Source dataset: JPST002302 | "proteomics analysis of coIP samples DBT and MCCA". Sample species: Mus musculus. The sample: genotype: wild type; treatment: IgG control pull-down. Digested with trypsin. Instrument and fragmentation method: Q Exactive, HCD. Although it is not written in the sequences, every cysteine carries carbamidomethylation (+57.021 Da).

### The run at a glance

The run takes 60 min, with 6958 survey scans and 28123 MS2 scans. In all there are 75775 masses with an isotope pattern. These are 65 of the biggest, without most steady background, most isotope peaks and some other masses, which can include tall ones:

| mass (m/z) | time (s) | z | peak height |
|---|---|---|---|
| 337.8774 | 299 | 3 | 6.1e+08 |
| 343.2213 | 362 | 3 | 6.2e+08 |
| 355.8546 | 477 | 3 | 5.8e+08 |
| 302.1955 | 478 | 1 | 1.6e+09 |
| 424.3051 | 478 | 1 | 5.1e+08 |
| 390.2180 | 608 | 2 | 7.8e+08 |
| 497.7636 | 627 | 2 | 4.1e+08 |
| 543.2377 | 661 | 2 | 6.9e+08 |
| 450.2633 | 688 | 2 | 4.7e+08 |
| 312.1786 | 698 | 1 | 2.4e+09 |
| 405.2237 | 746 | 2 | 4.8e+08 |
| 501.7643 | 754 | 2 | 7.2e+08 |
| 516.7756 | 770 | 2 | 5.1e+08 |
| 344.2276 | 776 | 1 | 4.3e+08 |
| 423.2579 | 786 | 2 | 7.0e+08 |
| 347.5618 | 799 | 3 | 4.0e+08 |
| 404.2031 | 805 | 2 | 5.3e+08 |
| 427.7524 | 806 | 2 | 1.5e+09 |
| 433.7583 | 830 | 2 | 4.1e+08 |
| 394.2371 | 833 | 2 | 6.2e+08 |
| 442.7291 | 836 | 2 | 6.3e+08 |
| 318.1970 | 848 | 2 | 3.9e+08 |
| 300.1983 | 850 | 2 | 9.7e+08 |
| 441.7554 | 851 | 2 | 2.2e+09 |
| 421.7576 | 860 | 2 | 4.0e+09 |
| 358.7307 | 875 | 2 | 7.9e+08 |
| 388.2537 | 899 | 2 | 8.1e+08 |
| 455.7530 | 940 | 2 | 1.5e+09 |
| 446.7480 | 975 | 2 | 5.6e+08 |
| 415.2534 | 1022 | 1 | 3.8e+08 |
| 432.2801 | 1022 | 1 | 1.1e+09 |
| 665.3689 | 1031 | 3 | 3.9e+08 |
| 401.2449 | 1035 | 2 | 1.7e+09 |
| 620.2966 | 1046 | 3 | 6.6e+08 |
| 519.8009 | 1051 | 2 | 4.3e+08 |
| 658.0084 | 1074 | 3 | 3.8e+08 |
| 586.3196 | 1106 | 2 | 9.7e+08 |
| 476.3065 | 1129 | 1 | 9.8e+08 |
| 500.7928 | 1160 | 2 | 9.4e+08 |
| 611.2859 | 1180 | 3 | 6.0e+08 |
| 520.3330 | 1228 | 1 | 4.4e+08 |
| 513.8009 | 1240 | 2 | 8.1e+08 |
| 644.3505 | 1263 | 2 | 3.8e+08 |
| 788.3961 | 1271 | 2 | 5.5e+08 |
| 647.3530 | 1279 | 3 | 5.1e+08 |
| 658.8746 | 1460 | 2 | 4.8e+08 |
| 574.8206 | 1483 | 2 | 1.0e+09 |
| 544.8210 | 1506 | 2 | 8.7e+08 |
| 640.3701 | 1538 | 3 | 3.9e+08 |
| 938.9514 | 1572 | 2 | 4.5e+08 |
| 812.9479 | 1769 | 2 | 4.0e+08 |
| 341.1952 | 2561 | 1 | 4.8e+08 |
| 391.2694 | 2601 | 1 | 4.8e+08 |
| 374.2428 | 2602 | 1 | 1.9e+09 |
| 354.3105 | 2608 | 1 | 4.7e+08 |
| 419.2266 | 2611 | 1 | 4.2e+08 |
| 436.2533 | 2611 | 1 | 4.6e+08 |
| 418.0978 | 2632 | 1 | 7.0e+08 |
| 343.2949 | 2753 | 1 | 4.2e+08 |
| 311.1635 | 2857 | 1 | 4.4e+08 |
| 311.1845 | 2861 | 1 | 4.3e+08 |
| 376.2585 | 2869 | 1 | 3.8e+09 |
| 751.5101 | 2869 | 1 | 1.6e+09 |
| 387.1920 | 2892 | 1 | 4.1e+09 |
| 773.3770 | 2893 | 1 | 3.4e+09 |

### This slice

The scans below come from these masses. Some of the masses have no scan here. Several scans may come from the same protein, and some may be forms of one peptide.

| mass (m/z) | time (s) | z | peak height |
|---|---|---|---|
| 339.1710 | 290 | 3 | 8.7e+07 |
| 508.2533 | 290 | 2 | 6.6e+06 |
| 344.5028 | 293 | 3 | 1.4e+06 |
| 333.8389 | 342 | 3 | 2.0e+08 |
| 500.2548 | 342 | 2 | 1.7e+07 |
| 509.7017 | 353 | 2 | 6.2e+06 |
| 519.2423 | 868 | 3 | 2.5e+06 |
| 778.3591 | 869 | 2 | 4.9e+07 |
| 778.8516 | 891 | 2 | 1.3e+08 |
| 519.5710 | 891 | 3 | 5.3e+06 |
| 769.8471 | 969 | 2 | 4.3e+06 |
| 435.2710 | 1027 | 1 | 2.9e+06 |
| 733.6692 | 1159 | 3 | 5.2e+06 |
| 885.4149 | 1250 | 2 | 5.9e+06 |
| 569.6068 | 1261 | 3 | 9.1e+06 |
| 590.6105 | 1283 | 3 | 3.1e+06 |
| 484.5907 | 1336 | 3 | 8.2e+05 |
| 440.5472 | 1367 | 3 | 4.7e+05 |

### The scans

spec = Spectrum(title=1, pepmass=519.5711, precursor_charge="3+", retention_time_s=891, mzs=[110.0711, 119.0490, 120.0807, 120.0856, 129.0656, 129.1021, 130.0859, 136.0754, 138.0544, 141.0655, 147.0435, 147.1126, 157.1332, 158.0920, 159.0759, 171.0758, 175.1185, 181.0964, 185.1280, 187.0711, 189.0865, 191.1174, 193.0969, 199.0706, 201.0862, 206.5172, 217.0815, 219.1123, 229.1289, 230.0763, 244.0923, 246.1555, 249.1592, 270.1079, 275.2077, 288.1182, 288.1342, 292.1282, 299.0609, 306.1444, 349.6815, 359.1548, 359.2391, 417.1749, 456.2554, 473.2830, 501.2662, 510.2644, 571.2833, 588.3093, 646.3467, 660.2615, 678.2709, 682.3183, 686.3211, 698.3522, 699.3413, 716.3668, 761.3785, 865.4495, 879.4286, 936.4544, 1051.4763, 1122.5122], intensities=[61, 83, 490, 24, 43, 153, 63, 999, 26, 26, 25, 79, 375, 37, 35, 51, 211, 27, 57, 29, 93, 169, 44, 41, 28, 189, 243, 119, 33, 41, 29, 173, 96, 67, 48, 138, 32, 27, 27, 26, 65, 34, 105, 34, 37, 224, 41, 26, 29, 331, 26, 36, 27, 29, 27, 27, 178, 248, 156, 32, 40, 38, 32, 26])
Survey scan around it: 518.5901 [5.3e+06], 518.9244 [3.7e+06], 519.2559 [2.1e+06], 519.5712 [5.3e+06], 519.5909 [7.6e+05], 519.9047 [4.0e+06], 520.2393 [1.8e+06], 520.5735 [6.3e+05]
Matched peaks:
  136.08 imm. Y
  120.08 imm. F
  157.13 int IA-CO
  588.31 y5
  716.37 y6
  217.08 int SE
  473.28 y4
  175.12 y1
  699.34 y6-NH3
  246.16 y2
  191.12 a2
  288.12 int ASE
  219.11 b2
  359.24 y3
  189.09 int SE-CO
  270.11 int ASE-H2O
  349.68 y6-H2O++
  185.13 int IA
  199.07 int SE-H2O
  230.08 int DN
  879.43 y7
  936.45 y8
  456.26 y4-NH3
  158.09 y1-NH3
  660.26 b7-H2O
  159.08 int AS
  359.15 int ASEA
  417.17 b4-H2O
  229.13 y2-NH3
  288.13 b3-H2O
  1051.48 y9
  187.07 int AN(deam)
  244.09 int QD
  571.28 y5-NH3
  201.09 int EA
  678.27 b7
  698.35 y6-H2O
  292.13 int YQ
  306.14 b3
  1122.51 y10
  141.07 int AS-H2O
Call: FASEAN(deam)GYQDNIAR
Estimated confidence: secure
Next best: none close
From: Desmin (Des, P31001)

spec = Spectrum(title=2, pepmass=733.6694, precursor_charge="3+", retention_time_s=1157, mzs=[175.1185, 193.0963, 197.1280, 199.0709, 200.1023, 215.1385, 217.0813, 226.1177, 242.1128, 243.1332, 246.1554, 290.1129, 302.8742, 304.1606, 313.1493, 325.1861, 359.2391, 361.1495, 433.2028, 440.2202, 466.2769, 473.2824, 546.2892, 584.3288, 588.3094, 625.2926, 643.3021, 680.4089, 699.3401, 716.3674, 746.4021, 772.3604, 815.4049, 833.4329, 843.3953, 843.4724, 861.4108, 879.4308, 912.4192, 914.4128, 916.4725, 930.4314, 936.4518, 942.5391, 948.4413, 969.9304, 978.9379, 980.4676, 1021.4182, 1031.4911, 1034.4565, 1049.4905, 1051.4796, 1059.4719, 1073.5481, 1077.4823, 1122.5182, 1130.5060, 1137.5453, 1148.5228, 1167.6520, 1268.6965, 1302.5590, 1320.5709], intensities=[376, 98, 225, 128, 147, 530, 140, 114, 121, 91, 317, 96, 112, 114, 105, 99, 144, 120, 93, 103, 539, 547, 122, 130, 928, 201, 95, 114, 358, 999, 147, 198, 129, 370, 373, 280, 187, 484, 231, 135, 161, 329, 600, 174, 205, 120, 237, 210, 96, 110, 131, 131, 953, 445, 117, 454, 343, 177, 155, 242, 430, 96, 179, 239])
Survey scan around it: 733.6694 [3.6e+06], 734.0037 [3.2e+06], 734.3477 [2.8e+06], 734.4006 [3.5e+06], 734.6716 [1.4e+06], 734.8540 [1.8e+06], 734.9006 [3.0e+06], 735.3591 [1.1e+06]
Against scan 1, the neutral mass is about 642.29 Da heavier. The peaks in common include that scan's y3, y4, y5, y6, y7, y8, y9 and y10. Shifted by that mass: scan 1's b2 to 861.41 (b7 here), b3 to 948.44 (b8 here), b7 to 1320.57 (b12 here).
Matched peaks:
  716.37 y6
  1051.48 y9
  588.31 y5
  936.45 y8
  473.28 y4
  215.14 a2
  879.43 y7
  1077.48 b9
  1059.47 b9-H2O
  175.12 y1
  843.40 b7-H2O
  699.34 y6-NH3
  1122.52 y10
  930.43 b8-H2O
  246.16 y2
  1148.52 b10
  1320.57 b12
  978.94 y17++
  948.44 b8
  625.29 b5-H2O
  772.36 b6-H2O
  861.41 b7
  1302.56 b12-H2O
  1130.51 b10-H2O
  359.24 y3
  217.08 int SE
  914.41 y16++
  1049.49 a9
  1034.46 y9-NH3
  199.07 int SE-H2O
  969.93 y17-H2O++
  313.15 b5-H2O++
  440.22 y7++
  643.30 b5
  243.13 b2
Call: ELEDRFASEAN(deam)GYQDNIAR
Estimated confidence: secure
Next best: none close
From: Desmin (Des, P31001)

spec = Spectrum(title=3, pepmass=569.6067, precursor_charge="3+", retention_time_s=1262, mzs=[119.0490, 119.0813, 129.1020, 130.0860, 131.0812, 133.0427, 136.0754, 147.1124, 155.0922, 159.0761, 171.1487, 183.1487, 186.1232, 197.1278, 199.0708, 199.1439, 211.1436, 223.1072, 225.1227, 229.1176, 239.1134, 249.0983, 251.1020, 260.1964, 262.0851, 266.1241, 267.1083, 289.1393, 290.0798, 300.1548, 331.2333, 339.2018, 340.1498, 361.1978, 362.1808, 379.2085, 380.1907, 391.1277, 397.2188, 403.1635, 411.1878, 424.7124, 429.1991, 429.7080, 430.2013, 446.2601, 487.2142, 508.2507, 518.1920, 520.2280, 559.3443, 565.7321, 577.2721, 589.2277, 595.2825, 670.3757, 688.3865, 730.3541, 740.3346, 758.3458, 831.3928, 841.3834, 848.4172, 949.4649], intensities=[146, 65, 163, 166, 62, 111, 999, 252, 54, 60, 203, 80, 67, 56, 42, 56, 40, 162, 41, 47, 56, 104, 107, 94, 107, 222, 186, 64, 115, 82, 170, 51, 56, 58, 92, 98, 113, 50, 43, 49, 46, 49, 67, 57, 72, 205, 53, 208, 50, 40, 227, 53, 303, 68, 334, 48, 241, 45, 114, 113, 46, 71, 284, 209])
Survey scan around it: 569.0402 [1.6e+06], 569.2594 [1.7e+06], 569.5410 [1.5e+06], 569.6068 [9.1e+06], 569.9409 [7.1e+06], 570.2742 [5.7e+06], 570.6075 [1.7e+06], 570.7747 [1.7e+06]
Matched peaks:
  136.08 imm. Y
  595.28 b5
  577.27 b5-H2O
  848.42 y7
  147.11 y1
  688.39 y6
  559.34 y5
  266.12 b2
  949.46 y8
  508.25 b4
  446.26 y4
  331.23 y3
  130.09 y1-NH3
  129.10 y1-H2O
  223.11 int SY-CO
  290.08 int CE
  740.33 b6-H2O
  758.35 b6
  133.04 imm. C(cam)
  262.09 int TC
  251.10 int SY
  249.10 b2-NH3
  379.21 b3
  260.20 y2
  362.18 b3-NH3
  300.15 int IDA
  430.20 b7++
  841.38 b7-H2O
  429.20 int EIDA
  289.14 b5-H2O++
  361.20 b3-H2O
  565.73 b9-H2O++
  518.19 int CEID
  391.13 int TCE
  424.71 y7++
  403.16 int CEI
  670.38 y6-H2O
  229.12 int ID
  831.39 y7-NH3
  730.35 a6
Call: HQIQ(deam)SYTCEIDALK
Estimated confidence: favoured
Next best: HQ(deam)IQSYTCEIDALK - outside chance
From: Desmin (Des, P31001)

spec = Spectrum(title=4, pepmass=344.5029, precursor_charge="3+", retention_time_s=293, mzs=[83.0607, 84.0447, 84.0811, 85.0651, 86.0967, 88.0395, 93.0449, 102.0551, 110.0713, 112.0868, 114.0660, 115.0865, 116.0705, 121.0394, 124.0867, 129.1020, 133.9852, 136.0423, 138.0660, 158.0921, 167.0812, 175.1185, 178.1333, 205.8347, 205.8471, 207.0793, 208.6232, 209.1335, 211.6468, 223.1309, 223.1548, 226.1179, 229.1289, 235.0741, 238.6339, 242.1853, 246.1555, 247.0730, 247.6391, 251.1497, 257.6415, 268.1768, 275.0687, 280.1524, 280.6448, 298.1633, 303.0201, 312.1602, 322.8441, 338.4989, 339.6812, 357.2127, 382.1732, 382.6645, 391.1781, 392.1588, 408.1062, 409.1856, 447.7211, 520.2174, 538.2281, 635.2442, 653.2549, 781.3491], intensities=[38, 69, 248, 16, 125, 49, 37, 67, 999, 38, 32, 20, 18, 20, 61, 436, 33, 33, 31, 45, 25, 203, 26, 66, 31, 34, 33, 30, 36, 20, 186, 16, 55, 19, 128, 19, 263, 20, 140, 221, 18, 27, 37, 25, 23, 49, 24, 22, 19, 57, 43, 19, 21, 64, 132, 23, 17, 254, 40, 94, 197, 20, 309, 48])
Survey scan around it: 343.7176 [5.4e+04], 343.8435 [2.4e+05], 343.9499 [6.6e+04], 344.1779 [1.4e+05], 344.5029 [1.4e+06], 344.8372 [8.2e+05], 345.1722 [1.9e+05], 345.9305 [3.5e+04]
Matched peaks:
  110.07 imm. H
  653.25 y5
  246.16 y2
  409.19 y3
  84.08 imm. K-NH3
  251.15 b2
  175.12 y1
  538.23 y4
  223.15 a2
  247.64 b4++
  391.18 y6++
  238.63 b4-H2O++
  86.10 imm. L/I
  520.22 y4-H2O
  84.04 imm. E-H2O
  102.06 imm. E
  382.66 y6-NH3++
  338.50 prec-H2O+++
  229.13 y2-NH3
  88.04 imm. D
  781.35 y6
  158.09 y1-NH3
  447.72 y7++
  112.09 imm. R-NH3
  207.08 int M(diox)A-CO
  392.16 y3-NH3
  312.16 b5++
  382.17 y6-H2O++
  635.24 y5-H2O
  235.07 int M(diox)A
  357.21 int LKD
  242.19 int LK
  408.11 int DEM(diox)
Call: HLKDEM(diox)AR
Estimated confidence: probable
Next best: none close
From: Desmin (Des, P31001)

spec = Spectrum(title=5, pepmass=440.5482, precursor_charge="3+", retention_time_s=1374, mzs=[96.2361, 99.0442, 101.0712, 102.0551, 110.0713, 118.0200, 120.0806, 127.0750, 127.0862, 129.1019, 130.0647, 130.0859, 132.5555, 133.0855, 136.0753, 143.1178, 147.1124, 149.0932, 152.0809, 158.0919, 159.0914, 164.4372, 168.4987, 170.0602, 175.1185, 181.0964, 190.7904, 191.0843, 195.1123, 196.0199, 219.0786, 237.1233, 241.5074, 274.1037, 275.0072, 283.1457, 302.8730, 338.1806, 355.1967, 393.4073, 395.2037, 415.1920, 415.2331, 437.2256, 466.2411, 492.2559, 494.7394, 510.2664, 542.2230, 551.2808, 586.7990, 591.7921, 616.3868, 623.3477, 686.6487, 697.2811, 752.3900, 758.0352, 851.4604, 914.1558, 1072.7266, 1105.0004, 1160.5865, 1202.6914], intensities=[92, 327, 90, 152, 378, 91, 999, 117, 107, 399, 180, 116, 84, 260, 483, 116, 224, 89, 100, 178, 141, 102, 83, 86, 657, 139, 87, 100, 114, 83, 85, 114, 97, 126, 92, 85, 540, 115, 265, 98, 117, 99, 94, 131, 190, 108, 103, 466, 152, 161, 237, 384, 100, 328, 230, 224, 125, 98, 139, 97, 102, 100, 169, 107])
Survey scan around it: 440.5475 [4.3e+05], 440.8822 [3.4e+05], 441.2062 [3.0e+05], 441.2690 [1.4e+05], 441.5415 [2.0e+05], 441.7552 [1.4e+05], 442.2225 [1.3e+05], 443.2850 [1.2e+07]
Matched peaks:
  175.12 y1
  136.08 imm. Y
  510.27 y4
  623.35 y5
  586.80 y10++
  697.28 b6
  158.09 y1-NH3
  551.28 y9++
  102.06 imm. E
  851.46 y7
  752.39 y6
  338.18 y2
  492.26 y4-H2O
  494.74 y8++
  191.08 a2
  219.08 b2
Call: M(ox)ALDVEIATYR plus a sodium ion in place of a proton (+21.982 Da), site not determined
Estimated confidence: probable
Next best: none close
From: Desmin (Des, P31001)

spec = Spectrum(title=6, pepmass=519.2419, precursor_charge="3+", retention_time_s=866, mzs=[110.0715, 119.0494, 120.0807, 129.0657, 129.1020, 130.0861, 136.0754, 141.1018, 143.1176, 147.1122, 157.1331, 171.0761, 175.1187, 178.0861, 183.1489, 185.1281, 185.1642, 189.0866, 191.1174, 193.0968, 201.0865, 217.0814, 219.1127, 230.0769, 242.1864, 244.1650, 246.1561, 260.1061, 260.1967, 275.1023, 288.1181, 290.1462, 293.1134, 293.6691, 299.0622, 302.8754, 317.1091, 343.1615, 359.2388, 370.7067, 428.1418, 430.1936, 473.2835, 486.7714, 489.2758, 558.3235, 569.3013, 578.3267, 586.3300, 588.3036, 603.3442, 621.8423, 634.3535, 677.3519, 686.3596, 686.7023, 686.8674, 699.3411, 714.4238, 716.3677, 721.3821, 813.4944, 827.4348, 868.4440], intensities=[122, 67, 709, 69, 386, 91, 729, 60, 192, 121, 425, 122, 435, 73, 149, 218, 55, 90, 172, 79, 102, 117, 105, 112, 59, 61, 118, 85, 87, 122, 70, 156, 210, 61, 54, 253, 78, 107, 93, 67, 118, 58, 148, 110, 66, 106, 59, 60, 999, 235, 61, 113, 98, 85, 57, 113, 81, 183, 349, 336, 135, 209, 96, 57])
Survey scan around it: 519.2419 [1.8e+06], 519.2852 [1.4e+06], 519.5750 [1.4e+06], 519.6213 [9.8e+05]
Relative to scan 1, the neutral mass is about 0.99 Da lighter. Recurring here: scan 1's b2, y1, y2, y3, y4, y5 and y6.
Matched peaks:
  136.08 imm. Y
  120.08 imm. F
  175.12 y1
  716.37 y6
  588.30 y5
  699.34 y6-NH3
  191.12 a2
  473.28 y4
  246.16 y2
  343.16 int DNI
  219.11 b2
  359.24 y3
  288.12 int ASE
Call: FASEANGYQDNIAR
Estimated confidence: secure
Next best: none close
From: Desmin (Des, P31001)

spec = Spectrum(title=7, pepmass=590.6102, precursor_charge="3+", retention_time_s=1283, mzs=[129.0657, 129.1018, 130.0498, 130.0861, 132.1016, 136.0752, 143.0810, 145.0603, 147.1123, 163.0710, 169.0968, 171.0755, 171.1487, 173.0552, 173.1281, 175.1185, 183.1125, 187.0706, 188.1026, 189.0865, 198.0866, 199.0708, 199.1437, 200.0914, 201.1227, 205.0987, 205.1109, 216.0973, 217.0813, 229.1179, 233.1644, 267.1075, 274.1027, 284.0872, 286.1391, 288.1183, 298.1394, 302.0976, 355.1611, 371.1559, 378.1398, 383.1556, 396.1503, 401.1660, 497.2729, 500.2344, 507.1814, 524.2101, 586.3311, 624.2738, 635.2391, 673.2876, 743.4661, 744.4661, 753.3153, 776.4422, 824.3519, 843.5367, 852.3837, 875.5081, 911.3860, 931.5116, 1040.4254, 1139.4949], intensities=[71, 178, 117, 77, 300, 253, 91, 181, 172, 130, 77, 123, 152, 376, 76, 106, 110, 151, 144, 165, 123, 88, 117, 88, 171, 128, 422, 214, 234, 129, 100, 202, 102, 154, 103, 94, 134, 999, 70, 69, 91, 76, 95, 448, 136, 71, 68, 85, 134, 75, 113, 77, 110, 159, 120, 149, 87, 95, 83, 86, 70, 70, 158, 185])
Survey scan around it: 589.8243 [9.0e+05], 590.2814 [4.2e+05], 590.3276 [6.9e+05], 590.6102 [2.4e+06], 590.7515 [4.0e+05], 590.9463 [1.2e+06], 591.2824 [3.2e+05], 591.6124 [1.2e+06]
Matched peaks:
  302.10 b3
  401.17 b4
  173.06 b2
  132.10 y1
  145.06 a2
  284.09 b3-H2O
  497.27 y4
  286.14 int GEV
  274.10 a3
  288.12 int SEA
  383.16 b4-H2O
  500.23 b5
Call: DGEVVSEATQ(deam)QQHEVL
Estimated confidence: outside chance
Next best: DGEVVSEATQQ(deam)QHEVL - outside chance; DGEVVSEATQQQ(deam)HEVL - outside chance
From: Desmin (Des, P31001)

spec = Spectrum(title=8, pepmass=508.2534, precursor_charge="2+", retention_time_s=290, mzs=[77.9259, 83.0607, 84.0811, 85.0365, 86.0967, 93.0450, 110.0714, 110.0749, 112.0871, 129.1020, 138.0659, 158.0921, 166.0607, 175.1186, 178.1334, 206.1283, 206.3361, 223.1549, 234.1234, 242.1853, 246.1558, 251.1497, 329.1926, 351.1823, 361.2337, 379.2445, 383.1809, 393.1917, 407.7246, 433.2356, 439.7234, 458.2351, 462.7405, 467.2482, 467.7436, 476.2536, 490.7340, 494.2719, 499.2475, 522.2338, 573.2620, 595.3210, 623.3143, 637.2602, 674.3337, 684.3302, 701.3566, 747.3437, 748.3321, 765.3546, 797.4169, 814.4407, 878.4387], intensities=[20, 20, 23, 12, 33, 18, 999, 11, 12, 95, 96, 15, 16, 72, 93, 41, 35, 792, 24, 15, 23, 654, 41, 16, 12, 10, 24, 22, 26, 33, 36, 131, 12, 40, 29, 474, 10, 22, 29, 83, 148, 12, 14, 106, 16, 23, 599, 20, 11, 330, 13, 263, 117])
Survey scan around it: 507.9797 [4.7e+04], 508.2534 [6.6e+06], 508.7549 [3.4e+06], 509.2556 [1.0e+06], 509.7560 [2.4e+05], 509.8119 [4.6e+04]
Compared with scan 4, this peptide measures about 15.99 Da lighter. Shared peaks include that scan's b2, y1 and y2. Moved by the same mass, divided by the ion's charge: scan 4's y3 to 393.19, y4 to 522.23, y5 to 637.26, y6 to 765.35, y6++ to 383.18.
Matched peaks:
  110.07 imm. H
  223.15 a2
  251.15 b2
  701.36 y6-CH4SO
  476.25 prec-CH4SO++
  765.35 y6
  814.44 y7-CH4SO
  573.26 y5-CH4SO
  458.24 y4-CH4SO
  878.44 y7
  637.26 y5
  522.23 y4
  175.12 y1
  329.19 y3-CH4SO
  439.72 y7++
  86.10 imm. L/I
  499.25 prec-H2O++
  407.72 y7-CH4SO++
  383.18 y6++
  84.08 imm. K-NH3
  246.16 y2
  393.19 y3
  494.27 b4
  747.34 y6-H2O
  351.18 y6-CH4SO++
  158.09 y1-NH3
  242.19 int LK
  623.31 b5
  361.23 b3-H2O
  112.09 imm. R-NH3
  595.32 a5
  748.33 y6-NH3
  379.24 b3
Call: HLKDEM(ox)AR
Estimated confidence: secure
Next best: none close
From: Desmin (Des, P31001)

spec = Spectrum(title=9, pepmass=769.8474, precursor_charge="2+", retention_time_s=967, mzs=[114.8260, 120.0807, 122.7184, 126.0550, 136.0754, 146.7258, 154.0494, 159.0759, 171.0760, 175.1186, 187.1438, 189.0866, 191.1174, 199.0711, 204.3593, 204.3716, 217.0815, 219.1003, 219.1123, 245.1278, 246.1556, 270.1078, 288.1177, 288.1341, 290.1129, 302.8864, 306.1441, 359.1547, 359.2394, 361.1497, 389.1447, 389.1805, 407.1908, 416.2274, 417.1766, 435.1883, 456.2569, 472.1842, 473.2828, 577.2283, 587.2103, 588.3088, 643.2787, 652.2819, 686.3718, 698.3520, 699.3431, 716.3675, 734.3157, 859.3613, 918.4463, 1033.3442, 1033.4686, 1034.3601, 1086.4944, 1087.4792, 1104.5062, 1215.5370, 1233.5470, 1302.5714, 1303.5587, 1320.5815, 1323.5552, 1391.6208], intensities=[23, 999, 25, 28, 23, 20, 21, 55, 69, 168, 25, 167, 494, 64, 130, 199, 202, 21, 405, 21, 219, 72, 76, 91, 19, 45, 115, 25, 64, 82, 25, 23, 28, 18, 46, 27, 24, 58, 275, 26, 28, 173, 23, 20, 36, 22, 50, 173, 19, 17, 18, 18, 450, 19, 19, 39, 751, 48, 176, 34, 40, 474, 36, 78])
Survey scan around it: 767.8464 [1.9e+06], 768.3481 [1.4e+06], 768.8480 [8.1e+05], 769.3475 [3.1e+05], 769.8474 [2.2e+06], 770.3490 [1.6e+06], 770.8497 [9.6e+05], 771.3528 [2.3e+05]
Against scan 6, this peptide measures about 17.02 Da lighter. Recurring here: that scan's b2, y1, y2, y3, y4, y5 and y6.
Matched peaks:
  120.08 imm. F
  1104.51 y10
  191.12 a2
  1320.58 y12
  1033.47 y9
  219.11 b2
  473.28 y4
  246.16 y2
  217.08 int SE
  1233.55 y11
  716.37 y6
  588.31 y5
  175.12 y1
  189.09 int SE-CO
  306.14 b3
  288.13 b3-H2O
  1391.62 y13
  288.12 int ASE
  270.11 int ASE-H2O
  199.07 int SE-H2O
  359.24 y3
  159.08 int AS
  699.34 y6-NH3
  1215.54 y11-H2O
  417.18 b4-H2O
  1303.56 y12-NH3
  1087.48 y10-NH3
  1302.57 y12-H2O
  407.19 a4
  435.19 b4
  389.14 int AN(-nh3)GY
  359.15 int ASEA
  456.26 y4-NH3
  136.08 imm. Y
  698.35 y6-H2O
  652.28 y12-NH3++
  1086.49 y10-H2O
  918.45 y8-H2O
Call: FASEAN(-nh3)GYQDNIAR
Estimated confidence: favoured
Next best: none close
From: Desmin (Des, P31001), if the peptide is right

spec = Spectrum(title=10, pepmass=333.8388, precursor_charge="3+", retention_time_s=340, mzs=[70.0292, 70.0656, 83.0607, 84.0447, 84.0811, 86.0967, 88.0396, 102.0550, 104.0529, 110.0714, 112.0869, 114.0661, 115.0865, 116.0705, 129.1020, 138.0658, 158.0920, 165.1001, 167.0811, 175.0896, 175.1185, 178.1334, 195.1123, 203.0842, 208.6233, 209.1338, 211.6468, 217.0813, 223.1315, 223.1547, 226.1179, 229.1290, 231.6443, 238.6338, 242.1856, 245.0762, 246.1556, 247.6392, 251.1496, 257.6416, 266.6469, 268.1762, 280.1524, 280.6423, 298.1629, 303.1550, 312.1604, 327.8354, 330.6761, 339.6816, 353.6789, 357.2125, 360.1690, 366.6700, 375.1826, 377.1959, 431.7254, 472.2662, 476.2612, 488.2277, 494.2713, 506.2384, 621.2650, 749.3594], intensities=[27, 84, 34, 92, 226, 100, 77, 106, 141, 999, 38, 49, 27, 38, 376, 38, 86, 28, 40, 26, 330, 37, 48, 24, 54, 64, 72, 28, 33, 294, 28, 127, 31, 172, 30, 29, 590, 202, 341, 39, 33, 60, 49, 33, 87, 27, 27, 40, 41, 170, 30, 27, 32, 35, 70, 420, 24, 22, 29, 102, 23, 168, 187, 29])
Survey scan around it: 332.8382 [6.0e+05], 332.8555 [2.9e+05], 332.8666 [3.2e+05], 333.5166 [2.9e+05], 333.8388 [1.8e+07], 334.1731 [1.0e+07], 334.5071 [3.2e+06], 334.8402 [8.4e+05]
Compared with scan 8, the neutral mass is about 16.00 Da lighter. The peaks in common include scan 8's b2, b4, y1 and y2. Shifted by that mass, divided by the ion's charge: that scan's y3 to 377.20, y4 to 506.24, y5 to 621.27, y6 to 749.36, y6++ to 375.18.
Matched peaks:
  110.07 imm. H
  246.16 y2
  377.20 y3
  251.15 b2
  175.12 y1
  223.15 a2
  84.08 imm. K-NH3
  247.64 b4++
  621.27 y5
  238.63 b4-H2O++
  506.24 y4
  104.05 imm. M
  229.13 y2-NH3
  102.06 imm. E
  488.23 y4-H2O
  86.10 imm. L/I
  84.04 imm. E-H2O
  158.09 y1-NH3
  88.04 imm. D
  375.18 y6++
  327.84 prec-H2O+++
  112.09 imm. R-NH3
  366.67 y6-NH3++
  360.17 y3-NH3
  242.19 int LK
  749.36 y6
  245.08 int DE
  476.26 b4-H2O
  217.08 int DE-CO
  357.21 int LKD
  312.16 b5++
  303.16 b5-H2O++
  175.09 int MA-CO
  431.73 y7++
  203.08 int MA
  494.27 b4
Call: HLKDEMAR
Estimated confidence: secure
Next best: none close
From: Desmin (Des, P31001)

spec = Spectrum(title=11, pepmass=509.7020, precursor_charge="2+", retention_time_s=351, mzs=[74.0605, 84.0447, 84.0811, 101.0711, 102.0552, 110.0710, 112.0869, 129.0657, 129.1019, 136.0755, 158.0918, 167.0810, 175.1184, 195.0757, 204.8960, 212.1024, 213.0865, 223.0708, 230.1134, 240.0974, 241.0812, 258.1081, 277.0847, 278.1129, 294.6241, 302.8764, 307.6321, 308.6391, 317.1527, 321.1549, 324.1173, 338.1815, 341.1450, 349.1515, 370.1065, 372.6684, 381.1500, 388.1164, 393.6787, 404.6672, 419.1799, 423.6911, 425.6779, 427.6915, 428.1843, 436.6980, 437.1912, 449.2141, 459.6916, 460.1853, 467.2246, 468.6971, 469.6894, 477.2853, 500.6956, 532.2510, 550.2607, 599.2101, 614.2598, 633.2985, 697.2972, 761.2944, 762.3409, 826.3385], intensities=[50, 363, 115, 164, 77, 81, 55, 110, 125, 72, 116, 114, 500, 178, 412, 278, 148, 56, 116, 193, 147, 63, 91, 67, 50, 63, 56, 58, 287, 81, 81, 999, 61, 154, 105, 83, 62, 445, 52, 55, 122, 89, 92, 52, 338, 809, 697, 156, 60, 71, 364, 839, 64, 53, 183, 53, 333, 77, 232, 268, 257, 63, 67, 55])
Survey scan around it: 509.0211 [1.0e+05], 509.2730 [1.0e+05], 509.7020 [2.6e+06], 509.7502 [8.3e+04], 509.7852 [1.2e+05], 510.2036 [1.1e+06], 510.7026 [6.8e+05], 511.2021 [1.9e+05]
Matched peaks:
  338.18 y2
  175.12 y1
  388.12 b3-NH3
  467.22 y3
  84.04 imm. E-H2O
  550.26 y4-CH4SO
  697.30 y5-CH4SO
  614.26 y4
  240.10 b2-H2O
  500.70 prec-H2O++
  101.07 a1
  449.21 y3-H2O
  349.15 y5-CH4SO++
  241.08 b2-NH3
  230.11 a2
  158.09 y1-NH3
  321.15 y2-NH3
  102.06 imm. E
  136.08 imm. Y
  258.11 b2
  761.29 y5
  381.15 y5++
  341.15 b3-CH4SO
  307.63 y4++
  112.09 imm. R-NH3
  826.34 y6-CH4SO
Call: QEM(ox)M(ox)EYR
Estimated confidence: secure
Next best: none close
From: Desmin (Des, P31001)

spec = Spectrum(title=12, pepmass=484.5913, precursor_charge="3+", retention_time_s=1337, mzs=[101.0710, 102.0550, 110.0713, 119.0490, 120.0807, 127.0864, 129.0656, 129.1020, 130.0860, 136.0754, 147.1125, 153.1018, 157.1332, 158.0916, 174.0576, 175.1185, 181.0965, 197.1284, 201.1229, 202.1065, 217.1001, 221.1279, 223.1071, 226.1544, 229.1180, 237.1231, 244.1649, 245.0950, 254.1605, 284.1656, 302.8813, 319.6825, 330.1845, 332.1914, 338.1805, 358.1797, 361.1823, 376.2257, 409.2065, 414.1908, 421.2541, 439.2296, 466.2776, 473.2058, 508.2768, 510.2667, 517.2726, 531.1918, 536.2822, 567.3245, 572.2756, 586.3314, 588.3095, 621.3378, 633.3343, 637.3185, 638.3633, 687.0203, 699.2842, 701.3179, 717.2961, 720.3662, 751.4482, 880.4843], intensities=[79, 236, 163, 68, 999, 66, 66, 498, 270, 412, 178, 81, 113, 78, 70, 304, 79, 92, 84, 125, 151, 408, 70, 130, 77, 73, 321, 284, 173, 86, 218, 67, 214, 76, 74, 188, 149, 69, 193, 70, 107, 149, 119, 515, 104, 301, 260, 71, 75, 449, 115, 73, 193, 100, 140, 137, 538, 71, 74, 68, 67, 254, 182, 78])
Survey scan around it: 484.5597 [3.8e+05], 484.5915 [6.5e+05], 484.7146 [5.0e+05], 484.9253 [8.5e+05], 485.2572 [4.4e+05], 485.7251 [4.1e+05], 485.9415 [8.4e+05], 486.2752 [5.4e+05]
Matched peaks:
  638.36 y5
  473.21 b4
  129.10 y1-H2O
  567.32 y4
  136.08 imm. Y
  245.10 b2
  130.09 y1-NH3
  102.06 imm. E
  330.18 a3
  358.18 b3
  751.45 y6
  147.11 y1
  217.10 a2
  466.28 y3
  572.28 b5
  621.34 y5-NH3
  284.17 y4++
  880.48 y7
  174.06 b1
  376.23 y6++
  701.32 b6
  319.68 y5++
Call: (ac)-MALDVEIATYRK
Estimated confidence: probable
Next best: none close
From: Desmin (Des, P31001)

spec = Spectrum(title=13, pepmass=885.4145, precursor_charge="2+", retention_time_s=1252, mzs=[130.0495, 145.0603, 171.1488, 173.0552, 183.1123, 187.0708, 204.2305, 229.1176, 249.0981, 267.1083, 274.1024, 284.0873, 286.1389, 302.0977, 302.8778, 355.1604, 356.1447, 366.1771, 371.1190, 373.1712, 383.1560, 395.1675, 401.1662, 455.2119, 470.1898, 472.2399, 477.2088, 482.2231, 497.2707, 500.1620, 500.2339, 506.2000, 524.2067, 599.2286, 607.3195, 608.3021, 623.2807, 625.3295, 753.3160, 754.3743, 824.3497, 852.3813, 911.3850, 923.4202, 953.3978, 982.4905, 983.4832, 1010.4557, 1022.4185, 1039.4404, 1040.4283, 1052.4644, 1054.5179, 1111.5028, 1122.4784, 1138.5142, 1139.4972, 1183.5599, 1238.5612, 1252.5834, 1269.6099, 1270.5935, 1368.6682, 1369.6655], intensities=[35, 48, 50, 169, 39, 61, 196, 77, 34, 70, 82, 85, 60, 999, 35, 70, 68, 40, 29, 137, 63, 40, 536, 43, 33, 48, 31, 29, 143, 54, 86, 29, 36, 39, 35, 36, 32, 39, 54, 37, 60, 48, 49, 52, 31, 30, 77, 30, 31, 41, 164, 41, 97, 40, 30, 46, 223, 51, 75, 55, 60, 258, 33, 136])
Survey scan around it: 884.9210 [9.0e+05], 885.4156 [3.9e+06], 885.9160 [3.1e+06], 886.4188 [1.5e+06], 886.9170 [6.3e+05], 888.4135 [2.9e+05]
Matched peaks:
  302.10 b3
  401.17 b4
  1270.59 y11
  173.06 b2
  497.27 y4
  373.17 a4
  1369.67 y12
  1054.52 y9
  500.23 b5
  284.09 b3-H2O
  274.10 a3
  983.48 y8
  229.12 int EV
  267.11 int HE
  383.16 b4-H2O
  187.07 int GE
  286.14 int GEV
  1252.58 y11-H2O
  1183.56 y10
  472.24 a5
  145.06 a2
  366.18 int HEV
  395.17 int Q(deam)QH
  625.33 y5
  754.37 y6
  524.21 int Q(deam)QHE
  608.30 y5-NH3
  607.32 y5-H2O
  249.10 int HE-H2O
  482.22 b5-H2O
Call: DGEVVSEATQQ(deam)QHEVL
Estimated confidence: probable
Next best: none close
From: Desmin (Des, P31001)

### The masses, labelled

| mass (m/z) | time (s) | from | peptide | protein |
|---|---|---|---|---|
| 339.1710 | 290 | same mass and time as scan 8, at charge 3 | HLKDEM(ox)AR | Des |
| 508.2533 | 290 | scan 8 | HLKDEM(ox)AR | Des |
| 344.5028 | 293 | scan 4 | HLKDEM(diox)AR | Des |
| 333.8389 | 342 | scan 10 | HLKDEMAR | Des |
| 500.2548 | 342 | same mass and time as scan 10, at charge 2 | HLKDEMAR | Des |
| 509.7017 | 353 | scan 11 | QEM(ox)M(ox)EYR | Des |
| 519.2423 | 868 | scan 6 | FASEANGYQDNIAR | Des |
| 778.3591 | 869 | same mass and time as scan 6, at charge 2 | FASEANGYQDNIAR | Des |
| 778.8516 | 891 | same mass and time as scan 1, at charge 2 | FASEAN(deam)GYQDNIAR | Des |
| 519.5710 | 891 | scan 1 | FASEAN(deam)GYQDNIAR | Des |
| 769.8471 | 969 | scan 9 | FASEAN(-nh3)GYQDNIAR (uncertain) | Des, if the peptide is right |
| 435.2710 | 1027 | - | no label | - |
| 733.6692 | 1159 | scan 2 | ELEDRFASEAN(deam)GYQDNIAR | Des |
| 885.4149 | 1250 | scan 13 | DGEVVSEATQQ(deam)QHEVL | Des |
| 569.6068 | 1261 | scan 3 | HQIQ(deam)SYTCEIDALK (site uncertain) | Des |
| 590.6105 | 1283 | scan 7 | DGEVVSEATQ(deam)QQHEVL (site uncertain) | Des |
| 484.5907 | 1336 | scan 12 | (ac)-MALDVEIATYRK | Des |
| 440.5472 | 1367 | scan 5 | M(ox)ALDVEIATYR with a sodium ion in place of a proton (+21.982 Da) (unlocalised) | Des |

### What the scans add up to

- Scans 1, 2, 3, 4, 5, 6, 7, 8, 10, 11, 12 and 13: 8 peptides of Desmin (Des, P31001). These scans cover residues 318-338, 350-368, 375-382, 395-406 and 454-469 of its 469 residues. Scan 9 may belong here too.